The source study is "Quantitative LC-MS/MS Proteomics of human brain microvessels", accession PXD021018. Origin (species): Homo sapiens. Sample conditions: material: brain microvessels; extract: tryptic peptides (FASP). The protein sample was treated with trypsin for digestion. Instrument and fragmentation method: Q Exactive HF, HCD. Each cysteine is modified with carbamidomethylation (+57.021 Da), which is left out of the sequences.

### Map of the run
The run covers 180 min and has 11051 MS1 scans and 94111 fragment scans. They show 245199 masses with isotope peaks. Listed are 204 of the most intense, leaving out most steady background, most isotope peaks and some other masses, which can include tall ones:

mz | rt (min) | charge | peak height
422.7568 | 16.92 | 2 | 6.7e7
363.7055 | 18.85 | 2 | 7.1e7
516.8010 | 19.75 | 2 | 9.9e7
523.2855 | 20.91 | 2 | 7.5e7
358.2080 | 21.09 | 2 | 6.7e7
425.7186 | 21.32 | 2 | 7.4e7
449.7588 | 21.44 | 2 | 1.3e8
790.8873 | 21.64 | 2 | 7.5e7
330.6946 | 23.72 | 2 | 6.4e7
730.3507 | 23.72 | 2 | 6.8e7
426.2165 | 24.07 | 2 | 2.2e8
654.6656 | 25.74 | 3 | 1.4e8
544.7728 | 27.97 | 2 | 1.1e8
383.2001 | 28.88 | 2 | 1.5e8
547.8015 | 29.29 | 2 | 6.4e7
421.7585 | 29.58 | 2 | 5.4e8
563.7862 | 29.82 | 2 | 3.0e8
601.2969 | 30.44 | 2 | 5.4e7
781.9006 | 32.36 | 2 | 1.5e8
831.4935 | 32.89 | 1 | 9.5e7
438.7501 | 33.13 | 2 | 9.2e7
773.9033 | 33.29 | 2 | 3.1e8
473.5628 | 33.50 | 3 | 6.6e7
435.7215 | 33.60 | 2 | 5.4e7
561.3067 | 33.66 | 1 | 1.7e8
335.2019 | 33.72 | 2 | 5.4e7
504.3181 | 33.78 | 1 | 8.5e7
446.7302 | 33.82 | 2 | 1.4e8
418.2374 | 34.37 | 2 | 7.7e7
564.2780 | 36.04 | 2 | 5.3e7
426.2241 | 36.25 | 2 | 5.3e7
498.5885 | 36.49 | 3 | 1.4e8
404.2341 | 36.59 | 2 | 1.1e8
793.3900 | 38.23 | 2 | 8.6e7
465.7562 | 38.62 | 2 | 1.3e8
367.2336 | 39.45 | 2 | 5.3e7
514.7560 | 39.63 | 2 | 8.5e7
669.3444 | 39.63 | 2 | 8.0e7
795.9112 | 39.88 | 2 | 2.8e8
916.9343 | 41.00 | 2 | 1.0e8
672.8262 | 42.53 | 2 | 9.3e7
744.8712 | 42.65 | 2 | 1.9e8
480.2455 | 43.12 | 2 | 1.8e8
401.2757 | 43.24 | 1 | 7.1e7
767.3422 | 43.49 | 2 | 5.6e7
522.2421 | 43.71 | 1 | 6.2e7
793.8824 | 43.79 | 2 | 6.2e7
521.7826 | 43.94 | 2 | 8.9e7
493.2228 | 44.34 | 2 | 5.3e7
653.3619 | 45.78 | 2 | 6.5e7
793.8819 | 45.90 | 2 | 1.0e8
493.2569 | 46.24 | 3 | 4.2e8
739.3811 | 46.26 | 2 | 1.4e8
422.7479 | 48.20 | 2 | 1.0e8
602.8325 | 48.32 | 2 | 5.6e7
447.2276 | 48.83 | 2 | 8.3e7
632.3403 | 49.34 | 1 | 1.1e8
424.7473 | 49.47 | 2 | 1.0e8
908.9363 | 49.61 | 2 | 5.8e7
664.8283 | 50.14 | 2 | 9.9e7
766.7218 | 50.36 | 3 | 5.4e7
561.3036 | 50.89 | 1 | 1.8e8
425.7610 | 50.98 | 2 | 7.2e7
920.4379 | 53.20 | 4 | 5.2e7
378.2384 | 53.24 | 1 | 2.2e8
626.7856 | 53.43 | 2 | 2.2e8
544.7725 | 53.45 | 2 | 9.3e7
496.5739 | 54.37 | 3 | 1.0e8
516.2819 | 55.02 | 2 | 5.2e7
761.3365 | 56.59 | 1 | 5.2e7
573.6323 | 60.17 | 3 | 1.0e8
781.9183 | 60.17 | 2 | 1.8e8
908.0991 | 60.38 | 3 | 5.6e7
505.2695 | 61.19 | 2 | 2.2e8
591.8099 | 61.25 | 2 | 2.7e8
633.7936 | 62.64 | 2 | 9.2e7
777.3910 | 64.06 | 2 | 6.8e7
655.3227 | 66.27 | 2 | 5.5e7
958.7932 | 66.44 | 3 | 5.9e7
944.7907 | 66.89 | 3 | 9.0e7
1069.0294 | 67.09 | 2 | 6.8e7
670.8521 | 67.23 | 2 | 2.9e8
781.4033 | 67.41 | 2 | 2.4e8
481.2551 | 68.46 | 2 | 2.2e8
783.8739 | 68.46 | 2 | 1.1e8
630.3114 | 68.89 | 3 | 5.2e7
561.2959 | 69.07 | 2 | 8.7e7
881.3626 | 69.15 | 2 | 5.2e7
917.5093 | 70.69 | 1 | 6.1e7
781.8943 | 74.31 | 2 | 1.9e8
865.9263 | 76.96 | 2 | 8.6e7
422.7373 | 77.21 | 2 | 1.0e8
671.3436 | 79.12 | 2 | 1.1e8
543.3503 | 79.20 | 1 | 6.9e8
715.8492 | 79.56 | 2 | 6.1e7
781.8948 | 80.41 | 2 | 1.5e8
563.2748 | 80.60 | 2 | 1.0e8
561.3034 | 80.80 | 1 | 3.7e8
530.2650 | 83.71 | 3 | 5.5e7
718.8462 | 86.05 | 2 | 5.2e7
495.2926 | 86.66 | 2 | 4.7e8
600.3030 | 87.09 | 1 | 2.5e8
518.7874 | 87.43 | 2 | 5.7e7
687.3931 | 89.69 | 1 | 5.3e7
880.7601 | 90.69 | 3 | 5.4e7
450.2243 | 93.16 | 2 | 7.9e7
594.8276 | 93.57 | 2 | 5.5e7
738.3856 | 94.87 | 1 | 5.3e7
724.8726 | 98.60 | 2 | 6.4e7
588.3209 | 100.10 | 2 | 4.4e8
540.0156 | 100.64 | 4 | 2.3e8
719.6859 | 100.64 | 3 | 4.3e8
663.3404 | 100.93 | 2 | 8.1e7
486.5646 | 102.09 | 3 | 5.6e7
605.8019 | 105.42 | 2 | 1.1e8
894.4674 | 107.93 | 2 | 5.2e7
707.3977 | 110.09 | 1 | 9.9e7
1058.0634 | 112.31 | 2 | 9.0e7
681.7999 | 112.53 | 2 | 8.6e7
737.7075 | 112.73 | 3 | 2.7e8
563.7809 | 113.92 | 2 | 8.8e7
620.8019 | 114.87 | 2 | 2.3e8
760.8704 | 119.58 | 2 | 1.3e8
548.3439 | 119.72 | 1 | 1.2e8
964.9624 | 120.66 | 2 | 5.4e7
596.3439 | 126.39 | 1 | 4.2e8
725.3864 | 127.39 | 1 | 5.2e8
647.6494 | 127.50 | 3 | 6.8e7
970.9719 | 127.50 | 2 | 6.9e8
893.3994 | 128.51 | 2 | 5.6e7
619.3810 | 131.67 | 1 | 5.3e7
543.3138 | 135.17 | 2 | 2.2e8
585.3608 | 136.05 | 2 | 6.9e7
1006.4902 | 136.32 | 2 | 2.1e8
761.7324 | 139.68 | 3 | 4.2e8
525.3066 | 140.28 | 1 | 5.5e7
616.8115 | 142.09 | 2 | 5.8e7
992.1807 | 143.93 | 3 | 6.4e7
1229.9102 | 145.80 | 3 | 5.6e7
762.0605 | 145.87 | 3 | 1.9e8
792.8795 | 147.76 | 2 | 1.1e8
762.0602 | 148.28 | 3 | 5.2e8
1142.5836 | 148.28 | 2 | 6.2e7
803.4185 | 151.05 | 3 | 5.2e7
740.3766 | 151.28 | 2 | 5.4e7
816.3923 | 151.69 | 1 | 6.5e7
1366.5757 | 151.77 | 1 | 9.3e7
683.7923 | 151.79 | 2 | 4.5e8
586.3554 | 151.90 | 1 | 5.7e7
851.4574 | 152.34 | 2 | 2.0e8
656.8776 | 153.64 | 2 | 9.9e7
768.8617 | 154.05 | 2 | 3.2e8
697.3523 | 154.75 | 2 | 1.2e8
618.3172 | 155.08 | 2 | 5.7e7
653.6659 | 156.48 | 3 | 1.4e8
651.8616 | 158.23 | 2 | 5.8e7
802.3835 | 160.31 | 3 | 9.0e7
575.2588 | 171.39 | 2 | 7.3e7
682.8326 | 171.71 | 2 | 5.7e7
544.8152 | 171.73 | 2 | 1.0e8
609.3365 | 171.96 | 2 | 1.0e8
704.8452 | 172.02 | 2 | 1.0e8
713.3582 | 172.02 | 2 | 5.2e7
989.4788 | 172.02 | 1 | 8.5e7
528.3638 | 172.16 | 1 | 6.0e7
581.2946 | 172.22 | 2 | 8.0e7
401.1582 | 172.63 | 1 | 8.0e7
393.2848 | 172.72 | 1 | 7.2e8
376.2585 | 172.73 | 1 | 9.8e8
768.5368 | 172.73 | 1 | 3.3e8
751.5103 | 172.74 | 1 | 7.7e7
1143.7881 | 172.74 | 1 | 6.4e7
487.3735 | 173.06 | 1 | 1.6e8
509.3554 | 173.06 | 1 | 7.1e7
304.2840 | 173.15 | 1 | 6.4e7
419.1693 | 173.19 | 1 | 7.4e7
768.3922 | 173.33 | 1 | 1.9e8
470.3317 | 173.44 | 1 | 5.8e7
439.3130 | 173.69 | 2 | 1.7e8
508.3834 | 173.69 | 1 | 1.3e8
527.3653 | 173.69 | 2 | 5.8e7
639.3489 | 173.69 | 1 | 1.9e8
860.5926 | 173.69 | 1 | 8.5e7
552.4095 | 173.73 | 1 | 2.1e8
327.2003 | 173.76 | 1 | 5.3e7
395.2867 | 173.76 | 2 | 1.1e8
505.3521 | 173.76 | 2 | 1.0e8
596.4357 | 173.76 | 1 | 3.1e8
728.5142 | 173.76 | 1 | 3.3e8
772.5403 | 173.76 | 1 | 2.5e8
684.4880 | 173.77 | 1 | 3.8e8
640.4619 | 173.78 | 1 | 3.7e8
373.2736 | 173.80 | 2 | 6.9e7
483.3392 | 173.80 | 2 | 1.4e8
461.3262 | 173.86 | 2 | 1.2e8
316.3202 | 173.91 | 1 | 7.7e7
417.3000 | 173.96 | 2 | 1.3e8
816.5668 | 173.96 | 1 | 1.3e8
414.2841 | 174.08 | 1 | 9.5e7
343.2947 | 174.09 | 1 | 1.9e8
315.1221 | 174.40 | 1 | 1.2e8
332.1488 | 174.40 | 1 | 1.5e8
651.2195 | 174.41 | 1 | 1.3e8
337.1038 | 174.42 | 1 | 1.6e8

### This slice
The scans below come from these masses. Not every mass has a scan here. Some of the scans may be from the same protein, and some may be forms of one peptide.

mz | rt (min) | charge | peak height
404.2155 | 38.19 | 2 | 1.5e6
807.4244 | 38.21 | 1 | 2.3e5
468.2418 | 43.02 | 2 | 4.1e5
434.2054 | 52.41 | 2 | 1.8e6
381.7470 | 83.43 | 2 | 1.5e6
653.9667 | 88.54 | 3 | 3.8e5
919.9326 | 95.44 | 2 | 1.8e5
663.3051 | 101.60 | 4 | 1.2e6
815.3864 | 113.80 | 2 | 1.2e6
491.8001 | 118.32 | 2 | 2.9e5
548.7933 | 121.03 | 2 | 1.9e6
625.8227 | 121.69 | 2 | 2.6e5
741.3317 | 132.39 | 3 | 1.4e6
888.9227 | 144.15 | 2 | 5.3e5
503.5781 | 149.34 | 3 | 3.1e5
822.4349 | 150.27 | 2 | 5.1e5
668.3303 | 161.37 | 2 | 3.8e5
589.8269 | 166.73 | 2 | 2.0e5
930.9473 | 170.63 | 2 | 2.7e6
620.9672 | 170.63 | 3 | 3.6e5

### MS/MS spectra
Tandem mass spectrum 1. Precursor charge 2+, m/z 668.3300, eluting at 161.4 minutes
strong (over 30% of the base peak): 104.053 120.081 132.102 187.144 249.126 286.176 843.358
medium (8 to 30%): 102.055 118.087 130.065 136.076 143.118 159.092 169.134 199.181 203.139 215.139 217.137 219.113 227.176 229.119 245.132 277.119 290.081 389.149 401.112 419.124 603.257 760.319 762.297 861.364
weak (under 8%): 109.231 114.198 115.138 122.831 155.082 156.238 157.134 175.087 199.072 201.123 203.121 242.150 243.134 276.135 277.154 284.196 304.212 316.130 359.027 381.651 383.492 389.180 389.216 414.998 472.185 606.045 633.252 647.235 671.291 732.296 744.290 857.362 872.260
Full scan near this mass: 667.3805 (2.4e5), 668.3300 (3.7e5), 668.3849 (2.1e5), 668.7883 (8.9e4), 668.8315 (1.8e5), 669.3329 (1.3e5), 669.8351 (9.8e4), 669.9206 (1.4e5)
Peptide call: TIEECEVILMV
Reliability: firm
Competing matches: nothing close
What each peak is: [(118.087, "y1"), (249.126, "y2"), (215.139, "b2"), (633.252, "b5"), (762.297, "b6"), (861.364, "b7"), (744.290, "b6-H2O"), (843.358, "b7-H2O"), (187.144, "a2"), (389.149, "CEV internal"), (401.112, "EEC-H2O internal"), (419.124, "EEC internal"), (102.055, "immonium E"), (104.053, "immonium M")]

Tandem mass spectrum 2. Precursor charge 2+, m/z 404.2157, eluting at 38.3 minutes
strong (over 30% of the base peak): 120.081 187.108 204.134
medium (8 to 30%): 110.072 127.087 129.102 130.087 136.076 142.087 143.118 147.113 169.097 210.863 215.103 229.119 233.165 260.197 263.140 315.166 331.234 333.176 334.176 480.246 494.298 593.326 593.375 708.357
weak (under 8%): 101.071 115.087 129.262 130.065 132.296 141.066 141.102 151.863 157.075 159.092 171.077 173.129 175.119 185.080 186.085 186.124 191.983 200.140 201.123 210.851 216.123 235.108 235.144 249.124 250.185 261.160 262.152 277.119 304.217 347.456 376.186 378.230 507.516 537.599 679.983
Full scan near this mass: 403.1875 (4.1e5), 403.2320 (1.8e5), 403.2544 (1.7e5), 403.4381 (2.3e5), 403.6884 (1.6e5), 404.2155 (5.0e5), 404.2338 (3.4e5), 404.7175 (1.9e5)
Peptide call: VDLFEGK
Reliability: firm
Competing matches: nothing close
What each peak is: [(147.113, "y1"), (204.134, "y2"), (333.176, "y3"), (480.246, "y4"), (593.326, "y5"), (708.357, "y6"), (215.103, "b2"), (129.102, "y1-H2O"), (130.087, "y1-NH3"), (186.124, "y2-H2O"), (315.166, "y3-H2O"), (187.108, "a2"), (201.123, "DL-CO internal"), (229.119, "DL internal"), (233.165, "LF-CO internal"), (249.124, "FE-CO internal"), (261.160, "LF internal"), (277.119, "FE internal"), (376.186, "DLF internal"), (120.081, "immonium F")]

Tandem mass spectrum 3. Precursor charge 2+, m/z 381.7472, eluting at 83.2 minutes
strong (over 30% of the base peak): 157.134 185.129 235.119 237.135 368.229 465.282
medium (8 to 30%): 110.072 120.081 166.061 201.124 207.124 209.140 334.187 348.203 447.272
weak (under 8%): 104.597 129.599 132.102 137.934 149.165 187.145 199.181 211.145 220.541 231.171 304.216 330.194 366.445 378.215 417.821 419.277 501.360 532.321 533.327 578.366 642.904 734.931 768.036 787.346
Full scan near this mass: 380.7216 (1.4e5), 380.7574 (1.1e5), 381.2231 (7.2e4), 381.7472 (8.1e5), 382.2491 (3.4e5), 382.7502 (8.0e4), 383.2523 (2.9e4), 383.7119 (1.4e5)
Peptide call: ALLPHVL
Reliability: firm
Competing matches: nothing close
What each peak is: [(132.102, "y1"), (231.171, "y2"), (368.229, "y3"), (465.282, "y4"), (578.366, "y5"), (185.129, "b2"), (532.321, "b5"), (447.272, "y4-H2O"), (157.134, "a2"), (207.124, "PH-CO internal"), (209.140, "HV-CO internal"), (211.145, "LP internal"), (235.119, "PH internal"), (237.135, "HV internal"), (334.187, "PHV internal"), (348.203, "LPH internal"), (110.072, "immonium H")]

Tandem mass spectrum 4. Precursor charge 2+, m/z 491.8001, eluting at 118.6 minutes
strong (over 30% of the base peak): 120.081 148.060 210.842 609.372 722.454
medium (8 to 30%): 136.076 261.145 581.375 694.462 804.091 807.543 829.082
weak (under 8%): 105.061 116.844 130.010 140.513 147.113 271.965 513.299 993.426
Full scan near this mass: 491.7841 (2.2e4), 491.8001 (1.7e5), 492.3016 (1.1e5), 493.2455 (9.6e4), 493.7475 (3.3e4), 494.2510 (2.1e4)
Peptide call: RLPLEILE
Reliability: fair
Competing matches: nothing close
What each peak is: [(148.060, "y1"), (261.145, "y2"), (609.372, "b5"), (722.454, "b6"), (581.375, "a5"), (694.462, "a6")]

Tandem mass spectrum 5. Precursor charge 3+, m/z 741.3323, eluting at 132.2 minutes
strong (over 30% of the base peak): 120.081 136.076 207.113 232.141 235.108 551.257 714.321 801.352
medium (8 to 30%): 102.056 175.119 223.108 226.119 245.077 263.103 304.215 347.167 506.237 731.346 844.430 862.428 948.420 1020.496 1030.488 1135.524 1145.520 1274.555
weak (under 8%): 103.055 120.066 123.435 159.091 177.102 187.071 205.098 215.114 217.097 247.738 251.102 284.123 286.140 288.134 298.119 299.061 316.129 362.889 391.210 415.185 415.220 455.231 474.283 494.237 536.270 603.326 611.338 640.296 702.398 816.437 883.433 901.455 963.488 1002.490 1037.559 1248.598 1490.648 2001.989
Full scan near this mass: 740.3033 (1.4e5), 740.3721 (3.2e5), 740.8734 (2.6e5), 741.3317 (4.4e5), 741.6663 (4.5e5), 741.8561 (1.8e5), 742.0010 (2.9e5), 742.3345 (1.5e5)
Peptide call: DFSRPQLGEDEFSYGFDGR
Reliability: firm
Competing matches: nothing close
What each peak is: [(175.119, "y1"), (232.141, "y2"), (347.167, "y3"), (494.237, "y4"), (551.257, "y5"), (714.321, "y6"), (801.352, "y7"), (948.420, "y8"), (263.103, "b2"), (506.237, "b4"), (731.346, "b6"), (844.430, "b7"), (901.455, "b8"), (1030.488, "b9"), (1145.520, "b10"), (1274.555, "b11"), (215.114, "y2-NH3"), (883.433, "b8-H2O"), (1490.648, "b13-H2O"), (235.108, "a2"), (816.437, "a7"), (177.102, "GF-CO internal"), (187.071, "GE internal"), (205.098, "GF internal"), (223.108, "SY-CO internal"), (226.119, "PQ internal"), (245.077, "ED internal"), (251.102, "SY internal"), (391.210, "FSR internal"), (415.185, "LGED internal"), (640.296, "PQLGED internal"), (102.056, "immonium E"), (120.081, "immonium F"), (136.076, "immonium Y")]

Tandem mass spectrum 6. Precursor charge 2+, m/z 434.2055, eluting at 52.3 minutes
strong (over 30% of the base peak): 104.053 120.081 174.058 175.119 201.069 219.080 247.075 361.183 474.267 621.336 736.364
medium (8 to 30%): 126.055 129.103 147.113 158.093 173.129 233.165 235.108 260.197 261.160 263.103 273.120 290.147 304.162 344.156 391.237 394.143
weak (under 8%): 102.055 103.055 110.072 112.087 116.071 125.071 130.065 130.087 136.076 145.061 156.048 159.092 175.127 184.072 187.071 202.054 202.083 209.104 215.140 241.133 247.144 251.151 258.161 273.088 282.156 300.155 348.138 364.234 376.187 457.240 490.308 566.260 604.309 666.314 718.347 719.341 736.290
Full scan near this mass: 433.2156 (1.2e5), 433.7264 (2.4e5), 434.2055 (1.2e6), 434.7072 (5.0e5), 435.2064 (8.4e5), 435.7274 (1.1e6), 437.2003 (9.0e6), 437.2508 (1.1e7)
Peptide call: MDFLADR
Reliability: firm
Competing matches: nothing close
What each peak is: [(175.119, "y1"), (290.147, "y2"), (361.183, "y3"), (474.267, "y4"), (621.336, "y5"), (736.364, "y6"), (247.075, "b2"), (394.143, "b3"), (158.093, "y1-NH3"), (273.120, "y2-NH3"), (344.156, "y3-NH3"), (457.240, "y4-NH3"), (604.309, "y5-NH3"), (718.347, "y6-H2O"), (719.341, "y6-NH3"), (219.080, "a2"), (187.071, "AD internal"), (233.165, "FL-CO internal"), (235.108, "DF-CO internal"), (261.160, "FL internal"), (263.103, "DF internal"), (300.155, "LAD internal"), (376.187, "DFL internal"), (104.053, "immonium M"), (112.087, "immonium R-NH3"), (120.081, "immonium F")]

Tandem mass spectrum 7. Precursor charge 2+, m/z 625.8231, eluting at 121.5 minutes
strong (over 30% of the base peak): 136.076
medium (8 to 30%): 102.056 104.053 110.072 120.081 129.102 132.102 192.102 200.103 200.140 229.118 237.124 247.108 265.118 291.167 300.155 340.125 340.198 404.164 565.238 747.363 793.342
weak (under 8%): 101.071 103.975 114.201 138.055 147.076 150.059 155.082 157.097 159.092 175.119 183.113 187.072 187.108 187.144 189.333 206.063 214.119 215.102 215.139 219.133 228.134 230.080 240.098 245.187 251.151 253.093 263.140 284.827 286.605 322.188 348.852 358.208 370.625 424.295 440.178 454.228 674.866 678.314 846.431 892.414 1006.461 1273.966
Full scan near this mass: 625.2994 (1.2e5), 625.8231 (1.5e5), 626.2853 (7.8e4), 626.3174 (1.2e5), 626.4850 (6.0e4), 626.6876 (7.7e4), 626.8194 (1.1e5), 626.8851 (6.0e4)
Peptide call: DHSPQLDVNLL
Reliability: good
Competing matches: nothing close
What each peak is: [(132.102, "y1"), (245.187, "y2"), (253.093, "b2"), (340.125, "b3"), (565.238, "b5"), (678.314, "b6"), (793.342, "b7"), (892.414, "b8"), (1006.461, "b9"), (101.071, "immonium Q"), (110.072, "immonium H")]

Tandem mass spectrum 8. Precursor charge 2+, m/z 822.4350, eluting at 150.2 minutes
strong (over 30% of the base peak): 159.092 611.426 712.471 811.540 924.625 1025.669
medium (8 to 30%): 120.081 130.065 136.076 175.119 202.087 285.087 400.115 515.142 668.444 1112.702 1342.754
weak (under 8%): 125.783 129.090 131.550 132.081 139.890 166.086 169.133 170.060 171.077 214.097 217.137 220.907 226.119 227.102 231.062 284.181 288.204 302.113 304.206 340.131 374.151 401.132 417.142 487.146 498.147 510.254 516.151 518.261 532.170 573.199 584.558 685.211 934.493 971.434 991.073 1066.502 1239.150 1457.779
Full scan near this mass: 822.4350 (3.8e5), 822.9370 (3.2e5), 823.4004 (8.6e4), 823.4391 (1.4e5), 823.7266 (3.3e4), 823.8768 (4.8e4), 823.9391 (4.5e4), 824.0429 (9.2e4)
Peptide call: WDDDSTIVTPIILR
Reliability: firm
Competing matches: nothing close
What each peak is: [(175.119, "y1"), (288.204, "y2"), (611.426, "y5"), (712.471, "y6"), (811.540, "y7"), (924.625, "y8"), (1025.669, "y9"), (1112.702, "y10"), (1342.754, "y12"), (1457.779, "y13"), (302.113, "b2"), (417.142, "b3"), (532.170, "b4"), (231.062, "DD internal"), (159.092, "immonium W")]

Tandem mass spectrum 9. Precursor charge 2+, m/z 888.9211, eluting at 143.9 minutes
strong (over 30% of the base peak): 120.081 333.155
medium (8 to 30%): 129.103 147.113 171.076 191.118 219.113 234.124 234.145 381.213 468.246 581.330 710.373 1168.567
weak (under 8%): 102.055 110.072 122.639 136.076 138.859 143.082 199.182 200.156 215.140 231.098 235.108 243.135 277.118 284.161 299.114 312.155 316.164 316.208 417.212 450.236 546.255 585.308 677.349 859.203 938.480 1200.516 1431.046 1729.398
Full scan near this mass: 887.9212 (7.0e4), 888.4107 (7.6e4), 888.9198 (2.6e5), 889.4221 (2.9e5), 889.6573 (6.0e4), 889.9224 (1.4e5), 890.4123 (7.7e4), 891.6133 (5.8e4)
Peptide call: FANFETEEVELSFSK
Reliability: firm
Competing matches: nothing close
What each peak is: [(147.113, "y1"), (234.145, "y2"), (381.213, "y3"), (468.246, "y4"), (581.330, "y5"), (710.373, "y6"), (938.480, "y8"), (1168.567, "y10"), (219.113, "b2"), (333.155, "b3"), (129.103, "y1-H2O"), (450.236, "y4-H2O"), (191.118, "a2"), (215.140, "EL-CO internal"), (231.098, "ET internal"), (235.108, "SF internal"), (243.135, "EL internal"), (277.118, "FE internal"), (102.055, "immonium E"), (120.081, "immonium F")]

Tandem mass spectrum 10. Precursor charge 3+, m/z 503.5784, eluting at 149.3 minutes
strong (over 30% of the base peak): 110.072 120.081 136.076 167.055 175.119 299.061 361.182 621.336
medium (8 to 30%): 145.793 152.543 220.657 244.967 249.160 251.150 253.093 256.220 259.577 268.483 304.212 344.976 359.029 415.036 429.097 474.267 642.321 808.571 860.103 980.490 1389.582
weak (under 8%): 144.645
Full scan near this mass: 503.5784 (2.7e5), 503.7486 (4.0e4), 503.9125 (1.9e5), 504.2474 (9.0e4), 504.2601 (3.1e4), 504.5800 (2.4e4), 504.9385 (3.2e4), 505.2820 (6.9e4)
Relative to scan 6, the neutral mass is about 641.32 Da heavier. Recurring here: that scan's y1, y3, y4 and y5.
Peptide call: LYDHLMDFLADR
Reliability: firm
Competing matches: nothing close
What each peak is: [(175.119, "y1"), (361.182, "y3"), (474.267, "y4"), (621.336, "y5"), (980.490, "y8"), (642.321, "b5"), (249.160, "a2"), (251.150, "HL internal"), (253.093, "DH internal"), (110.072, "immonium H"), (120.081, "immonium F"), (136.076, "immonium Y")]

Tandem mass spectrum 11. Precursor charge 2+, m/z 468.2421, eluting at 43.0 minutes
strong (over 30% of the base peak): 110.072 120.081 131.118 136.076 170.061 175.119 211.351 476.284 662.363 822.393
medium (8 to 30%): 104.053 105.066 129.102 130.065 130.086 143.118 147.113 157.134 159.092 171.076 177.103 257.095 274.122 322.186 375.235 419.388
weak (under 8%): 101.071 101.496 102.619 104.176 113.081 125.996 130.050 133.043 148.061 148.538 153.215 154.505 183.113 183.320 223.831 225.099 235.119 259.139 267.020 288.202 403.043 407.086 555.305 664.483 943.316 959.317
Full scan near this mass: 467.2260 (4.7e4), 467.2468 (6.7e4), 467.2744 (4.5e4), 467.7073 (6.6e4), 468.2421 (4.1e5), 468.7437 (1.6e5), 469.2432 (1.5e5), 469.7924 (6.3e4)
Peptide call: ICWTVTR
Reliability: firm
Competing matches: nothing close
What each peak is: [(175.119, "y1"), (375.235, "y3"), (476.284, "y4"), (662.363, "y5"), (822.393, "y6"), (274.122, "b2"), (259.139, "y2-NH3"), (133.043, "immonium C(cam)"), (159.092, "immonium W")]

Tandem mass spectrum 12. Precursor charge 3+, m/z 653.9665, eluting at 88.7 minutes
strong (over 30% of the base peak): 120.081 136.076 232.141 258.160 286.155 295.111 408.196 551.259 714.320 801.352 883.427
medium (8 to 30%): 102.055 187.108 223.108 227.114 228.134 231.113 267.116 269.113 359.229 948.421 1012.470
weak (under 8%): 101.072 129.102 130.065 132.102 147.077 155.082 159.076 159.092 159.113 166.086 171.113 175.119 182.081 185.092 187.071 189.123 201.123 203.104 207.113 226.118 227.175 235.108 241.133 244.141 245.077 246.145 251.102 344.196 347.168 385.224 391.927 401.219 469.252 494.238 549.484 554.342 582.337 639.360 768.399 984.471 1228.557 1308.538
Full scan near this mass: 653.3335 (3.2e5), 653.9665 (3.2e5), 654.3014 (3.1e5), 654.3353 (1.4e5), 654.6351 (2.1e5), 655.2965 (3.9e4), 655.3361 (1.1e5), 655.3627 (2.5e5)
Against scan 5, this peptide measures about 262.10 Da lighter. Shared peaks include that scan's y1, y2, y3, y4, y5, y6, y7 and y8. Shifted by that mass: scan 5's b4 to 244.141 (b2 here), b6 to 469.252 (b4 here), b7 to 582.337 (b5 here), b8 to 639.360 (b6 here), b9 to 768.399 (b7 here).
Peptide call: SRPQLGEDEFSYGFDGR
Reliability: firm
Competing matches: nothing close
What each peak is: [(175.119, "y1"), (232.141, "y2"), (347.168, "y3"), (494.238, "y4"), (551.259, "y5"), (714.320, "y6"), (801.352, "y7"), (948.421, "y8"), (244.141, "b2"), (469.252, "b4"), (582.337, "b5"), (639.360, "b6"), (768.399, "b7"), (883.427, "b8"), (1012.470, "b9"), (227.114, "b2-NH3"), (1228.557, "b11-H2O"), (554.342, "a5"), (984.471, "a9"), (159.076, "GE-CO internal"), (171.113, "LG internal"), (187.071, "GE internal"), (207.113, "FS-CO internal"), (223.108, "SY-CO internal"), (226.118, "PQ internal"), (235.108, "FS internal"), (245.077, "ED internal"), (251.102, "SY internal"), (101.072, "immonium Q"), (102.055, "immonium E"), (120.081, "immonium F"), (136.076, "immonium Y")]

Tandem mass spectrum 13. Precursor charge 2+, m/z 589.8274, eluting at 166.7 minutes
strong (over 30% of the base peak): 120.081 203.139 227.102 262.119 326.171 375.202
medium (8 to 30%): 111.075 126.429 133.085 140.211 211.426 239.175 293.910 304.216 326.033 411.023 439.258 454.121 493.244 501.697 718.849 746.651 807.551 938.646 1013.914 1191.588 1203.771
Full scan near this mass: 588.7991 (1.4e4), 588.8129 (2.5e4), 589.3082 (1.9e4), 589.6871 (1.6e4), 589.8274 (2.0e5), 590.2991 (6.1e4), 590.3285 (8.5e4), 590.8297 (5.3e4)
Peptide call: FNLYPEVILA
Reliability: tentative
Competing matches: nothing close
What each peak is: [(203.139, "y2"), (262.119, "b2"), (375.202, "b3"), (227.102, "PE internal"), (326.171, "PEV internal"), (439.258, "PEVI internal"), (120.081, "immonium F")]

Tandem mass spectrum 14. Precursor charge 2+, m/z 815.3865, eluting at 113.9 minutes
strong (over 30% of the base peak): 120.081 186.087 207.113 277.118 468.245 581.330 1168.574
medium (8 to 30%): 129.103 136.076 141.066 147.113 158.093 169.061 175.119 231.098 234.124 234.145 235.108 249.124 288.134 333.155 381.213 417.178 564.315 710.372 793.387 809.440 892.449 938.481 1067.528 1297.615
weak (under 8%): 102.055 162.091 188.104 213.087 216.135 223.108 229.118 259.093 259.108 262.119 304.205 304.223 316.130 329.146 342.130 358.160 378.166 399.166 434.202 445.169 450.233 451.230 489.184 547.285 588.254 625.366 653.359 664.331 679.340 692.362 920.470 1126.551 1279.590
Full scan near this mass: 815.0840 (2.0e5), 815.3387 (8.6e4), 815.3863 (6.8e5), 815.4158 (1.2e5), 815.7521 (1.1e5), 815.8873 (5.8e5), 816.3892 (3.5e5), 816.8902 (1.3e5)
Relative to scan 9, the neutral mass is about 147.07 Da lighter. The peaks in common include that scan's y1, y2, y3, y4, y5, y6, y8 and y10. Moved by the same mass: that scan's b3 to 186.087 (b2 here).
Peptide call: ANFETEEVELSFSK
Reliability: firm
Competing matches: nothing close
What each peak is: [(147.113, "y1"), (234.145, "y2"), (381.213, "y3"), (468.245, "y4"), (581.330, "y5"), (710.372, "y6"), (809.440, "y7"), (938.481, "y8"), (1067.528, "y9"), (1168.574, "y10"), (1297.615, "y11"), (186.087, "b2"), (333.155, "b3"), (129.103, "y1-H2O"), (216.135, "y2-H2O"), (450.233, "y4-H2O"), (692.362, "y6-H2O"), (920.470, "y8-H2O"), (169.061, "b2-NH3"), (316.130, "b3-NH3"), (445.169, "b4-NH3"), (158.093, "a2"), (207.113, "SF-CO internal"), (213.087, "ET-H2O internal"), (229.118, "EV internal"), (231.098, "ET internal"), (234.124, "NF-CO internal"), (235.108, "SF internal"), (249.124, "FE-CO internal"), (259.093, "EE internal"), (259.108, "FE-H2O internal"), (262.119, "NF internal"), (277.118, "FE internal"), (358.160, "EEV internal"), (378.166, "FET internal"), (489.184, "ETEE internal"), (102.055, "immonium E"), (120.081, "immonium F")]

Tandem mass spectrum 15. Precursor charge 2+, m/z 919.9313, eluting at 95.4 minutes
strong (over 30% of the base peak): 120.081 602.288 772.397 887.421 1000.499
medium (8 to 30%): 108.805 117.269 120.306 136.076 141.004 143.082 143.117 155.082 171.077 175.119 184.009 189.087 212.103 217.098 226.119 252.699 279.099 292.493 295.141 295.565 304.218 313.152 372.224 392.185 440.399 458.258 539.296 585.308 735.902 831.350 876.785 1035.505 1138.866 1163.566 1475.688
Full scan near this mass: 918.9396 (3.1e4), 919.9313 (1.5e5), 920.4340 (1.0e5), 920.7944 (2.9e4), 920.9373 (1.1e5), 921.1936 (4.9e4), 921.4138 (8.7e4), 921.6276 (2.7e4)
Peptide call: FSEPNTYIDGLPSQDR
Reliability: good
Competing matches: nothing close
What each peak is: [(175.119, "y1"), (602.288, "y5"), (772.397, "y7"), (887.421, "y8"), (1000.499, "y9"), (1163.566, "y10"), (1475.688, "y13"), (217.098, "b2-H2O"), (212.103, "PN internal"), (295.141, "PNT-H2O internal"), (313.152, "PNT internal"), (120.081, "immonium F"), (136.076, "immonium Y")]

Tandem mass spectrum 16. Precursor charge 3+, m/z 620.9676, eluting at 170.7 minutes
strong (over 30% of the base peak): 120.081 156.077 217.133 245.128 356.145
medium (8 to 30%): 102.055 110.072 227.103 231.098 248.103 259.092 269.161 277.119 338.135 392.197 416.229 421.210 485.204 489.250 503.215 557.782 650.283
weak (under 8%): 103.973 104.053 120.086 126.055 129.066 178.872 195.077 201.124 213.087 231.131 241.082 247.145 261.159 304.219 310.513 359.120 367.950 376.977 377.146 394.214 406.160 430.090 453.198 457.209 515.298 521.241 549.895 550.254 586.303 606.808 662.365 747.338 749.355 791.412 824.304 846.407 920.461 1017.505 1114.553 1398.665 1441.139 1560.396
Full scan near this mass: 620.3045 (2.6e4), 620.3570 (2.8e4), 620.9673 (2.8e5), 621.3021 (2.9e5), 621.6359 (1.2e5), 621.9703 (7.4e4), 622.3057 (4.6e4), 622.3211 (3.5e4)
Peptide call: EEPFFPPPEEFVFIH
Reliability: firm
Competing matches: nothing close
What each peak is: [(156.077, "y1"), (269.161, "y2"), (416.229, "y3"), (515.298, "y4"), (662.365, "y5"), (791.412, "y6"), (920.461, "y7"), (1017.505, "y8"), (1114.553, "y9"), (557.782, "y9 2+"), (259.092, "b2"), (356.145, "b3"), (503.215, "b4"), (650.283, "b5"), (747.338, "b6"), (241.082, "b2-H2O"), (338.135, "b3-H2O"), (485.204, "b4-H2O"), (102.055, "a1"), (231.098, "a2"), (217.133, "PF-CO internal"), (227.103, "EP internal"), (245.128, "PF internal"), (247.145, "FV internal"), (261.159, "FI internal"), (277.119, "EF internal"), (392.197, "PFF internal"), (394.214, "FVF internal"), (406.160, "EEF internal"), (421.210, "PPPE internal"), (453.198, "PPEE internal"), (489.250, "PFFP internal"), (521.241, "EPFF internal"), (550.254, "PPPEE internal"), (586.303, "PFFPP internal"), (749.355, "PEEFVF internal"), (110.072, "immonium H"), (120.081, "immonium F")]

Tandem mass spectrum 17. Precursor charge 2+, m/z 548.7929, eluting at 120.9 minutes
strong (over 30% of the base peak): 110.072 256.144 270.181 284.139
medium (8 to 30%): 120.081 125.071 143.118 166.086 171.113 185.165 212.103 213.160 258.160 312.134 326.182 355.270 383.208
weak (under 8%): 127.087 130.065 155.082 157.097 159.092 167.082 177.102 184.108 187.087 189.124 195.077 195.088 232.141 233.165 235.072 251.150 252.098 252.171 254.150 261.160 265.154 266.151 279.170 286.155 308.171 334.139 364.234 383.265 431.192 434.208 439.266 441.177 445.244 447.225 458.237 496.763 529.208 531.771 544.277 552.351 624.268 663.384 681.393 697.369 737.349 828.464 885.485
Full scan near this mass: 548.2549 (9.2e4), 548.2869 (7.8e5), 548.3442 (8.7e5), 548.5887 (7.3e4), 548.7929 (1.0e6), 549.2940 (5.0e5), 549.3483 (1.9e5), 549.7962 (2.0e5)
Peptide call: NPGFEIIHGL
Reliability: firm
Competing matches: nothing close
What each peak is: [(189.124, "y2"), (326.182, "y3"), (439.266, "y4"), (552.351, "y5"), (681.393, "y6"), (828.464, "y7"), (885.485, "y8"), (212.103, "b2"), (171.113, "y2-H2O"), (308.171, "y3-H2O"), (663.384, "y6-H2O"), (195.077, "b2-NH3"), (252.098, "b3-NH3"), (184.108, "a2"), (334.139, "GFE internal"), (364.234, "IIH internal"), (431.192, "PGFE internal"), (447.225, "GFEI internal"), (544.277, "PGFEI internal"), (110.072, "immonium H"), (120.081, "immonium F")]

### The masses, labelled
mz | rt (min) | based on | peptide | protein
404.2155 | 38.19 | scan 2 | VDLFEGK | TAGLN
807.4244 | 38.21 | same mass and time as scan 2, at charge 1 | VDLFEGK | TAGLN
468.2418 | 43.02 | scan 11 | ICWTVTR | DPY19L1
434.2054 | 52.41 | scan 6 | MDFLADR | C1QBP
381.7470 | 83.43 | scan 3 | ALLPHVL | HNRNPUL2 (or a close relative)
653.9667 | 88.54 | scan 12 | SRPQLGEDEFSYGFDGR | HNRNPUL2
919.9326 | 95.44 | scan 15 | FSEPNTYIDGLPSQDR | AFAP1L2
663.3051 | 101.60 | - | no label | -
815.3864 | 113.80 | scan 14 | ANFETEEVELSFSK | HNRNPUL2
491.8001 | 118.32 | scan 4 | RLPLEILE (uncertain) | PLCB1, if the peptide is right
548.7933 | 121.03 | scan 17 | NPGFEIIHGL | FARSB
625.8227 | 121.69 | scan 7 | DHSPQLDVNLL | AFAP1L2
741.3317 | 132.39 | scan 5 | DFSRPQLGEDEFSYGFDGR | HNRNPUL2
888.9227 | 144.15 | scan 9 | FANFETEEVELSFSK | HNRNPUL2
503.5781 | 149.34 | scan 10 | LYDHLMDFLADR | C1QBP
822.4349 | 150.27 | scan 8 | WDDDSTIVTPIILR | PLCB1
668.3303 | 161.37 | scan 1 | TIEECEVILMV | HNRNPUL2
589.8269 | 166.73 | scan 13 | FNLYPEVILA (only a guess) | DPY19L1, if the peptide is right
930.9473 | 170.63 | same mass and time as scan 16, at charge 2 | EEPFFPPPEEFVFIH | HNRNPUL2
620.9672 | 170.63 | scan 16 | EEPFFPPPEEFVFIH | HNRNPUL2

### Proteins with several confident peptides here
- Scans 1, 3, 5, 9, 12, 14 and 16: 7 peptides of Heterogeneous nuclear ribonucleoprotein U-like protein 2 (HNRNPUL2, Q1KMD3). These scans cover residues 321-339, 364-378, 398-404, 418-432 and 448-458 of its 747 residues. 1 of the peptides could also come from a close relative.
- Scans 6 and 10: 2 peptides of Complement component 1 Q subcomponent-binding protein, mitochondrial (C1QBP, Q07021). These scans cover residues 235-246 of its 282 residues.
- Scans 7 and 15: 2 peptides of Actin filament-associated protein 1-like 2 (AFAP1L2, Q8N4X5). These scans cover residues 211-221 and 483-498 of its 818 residues.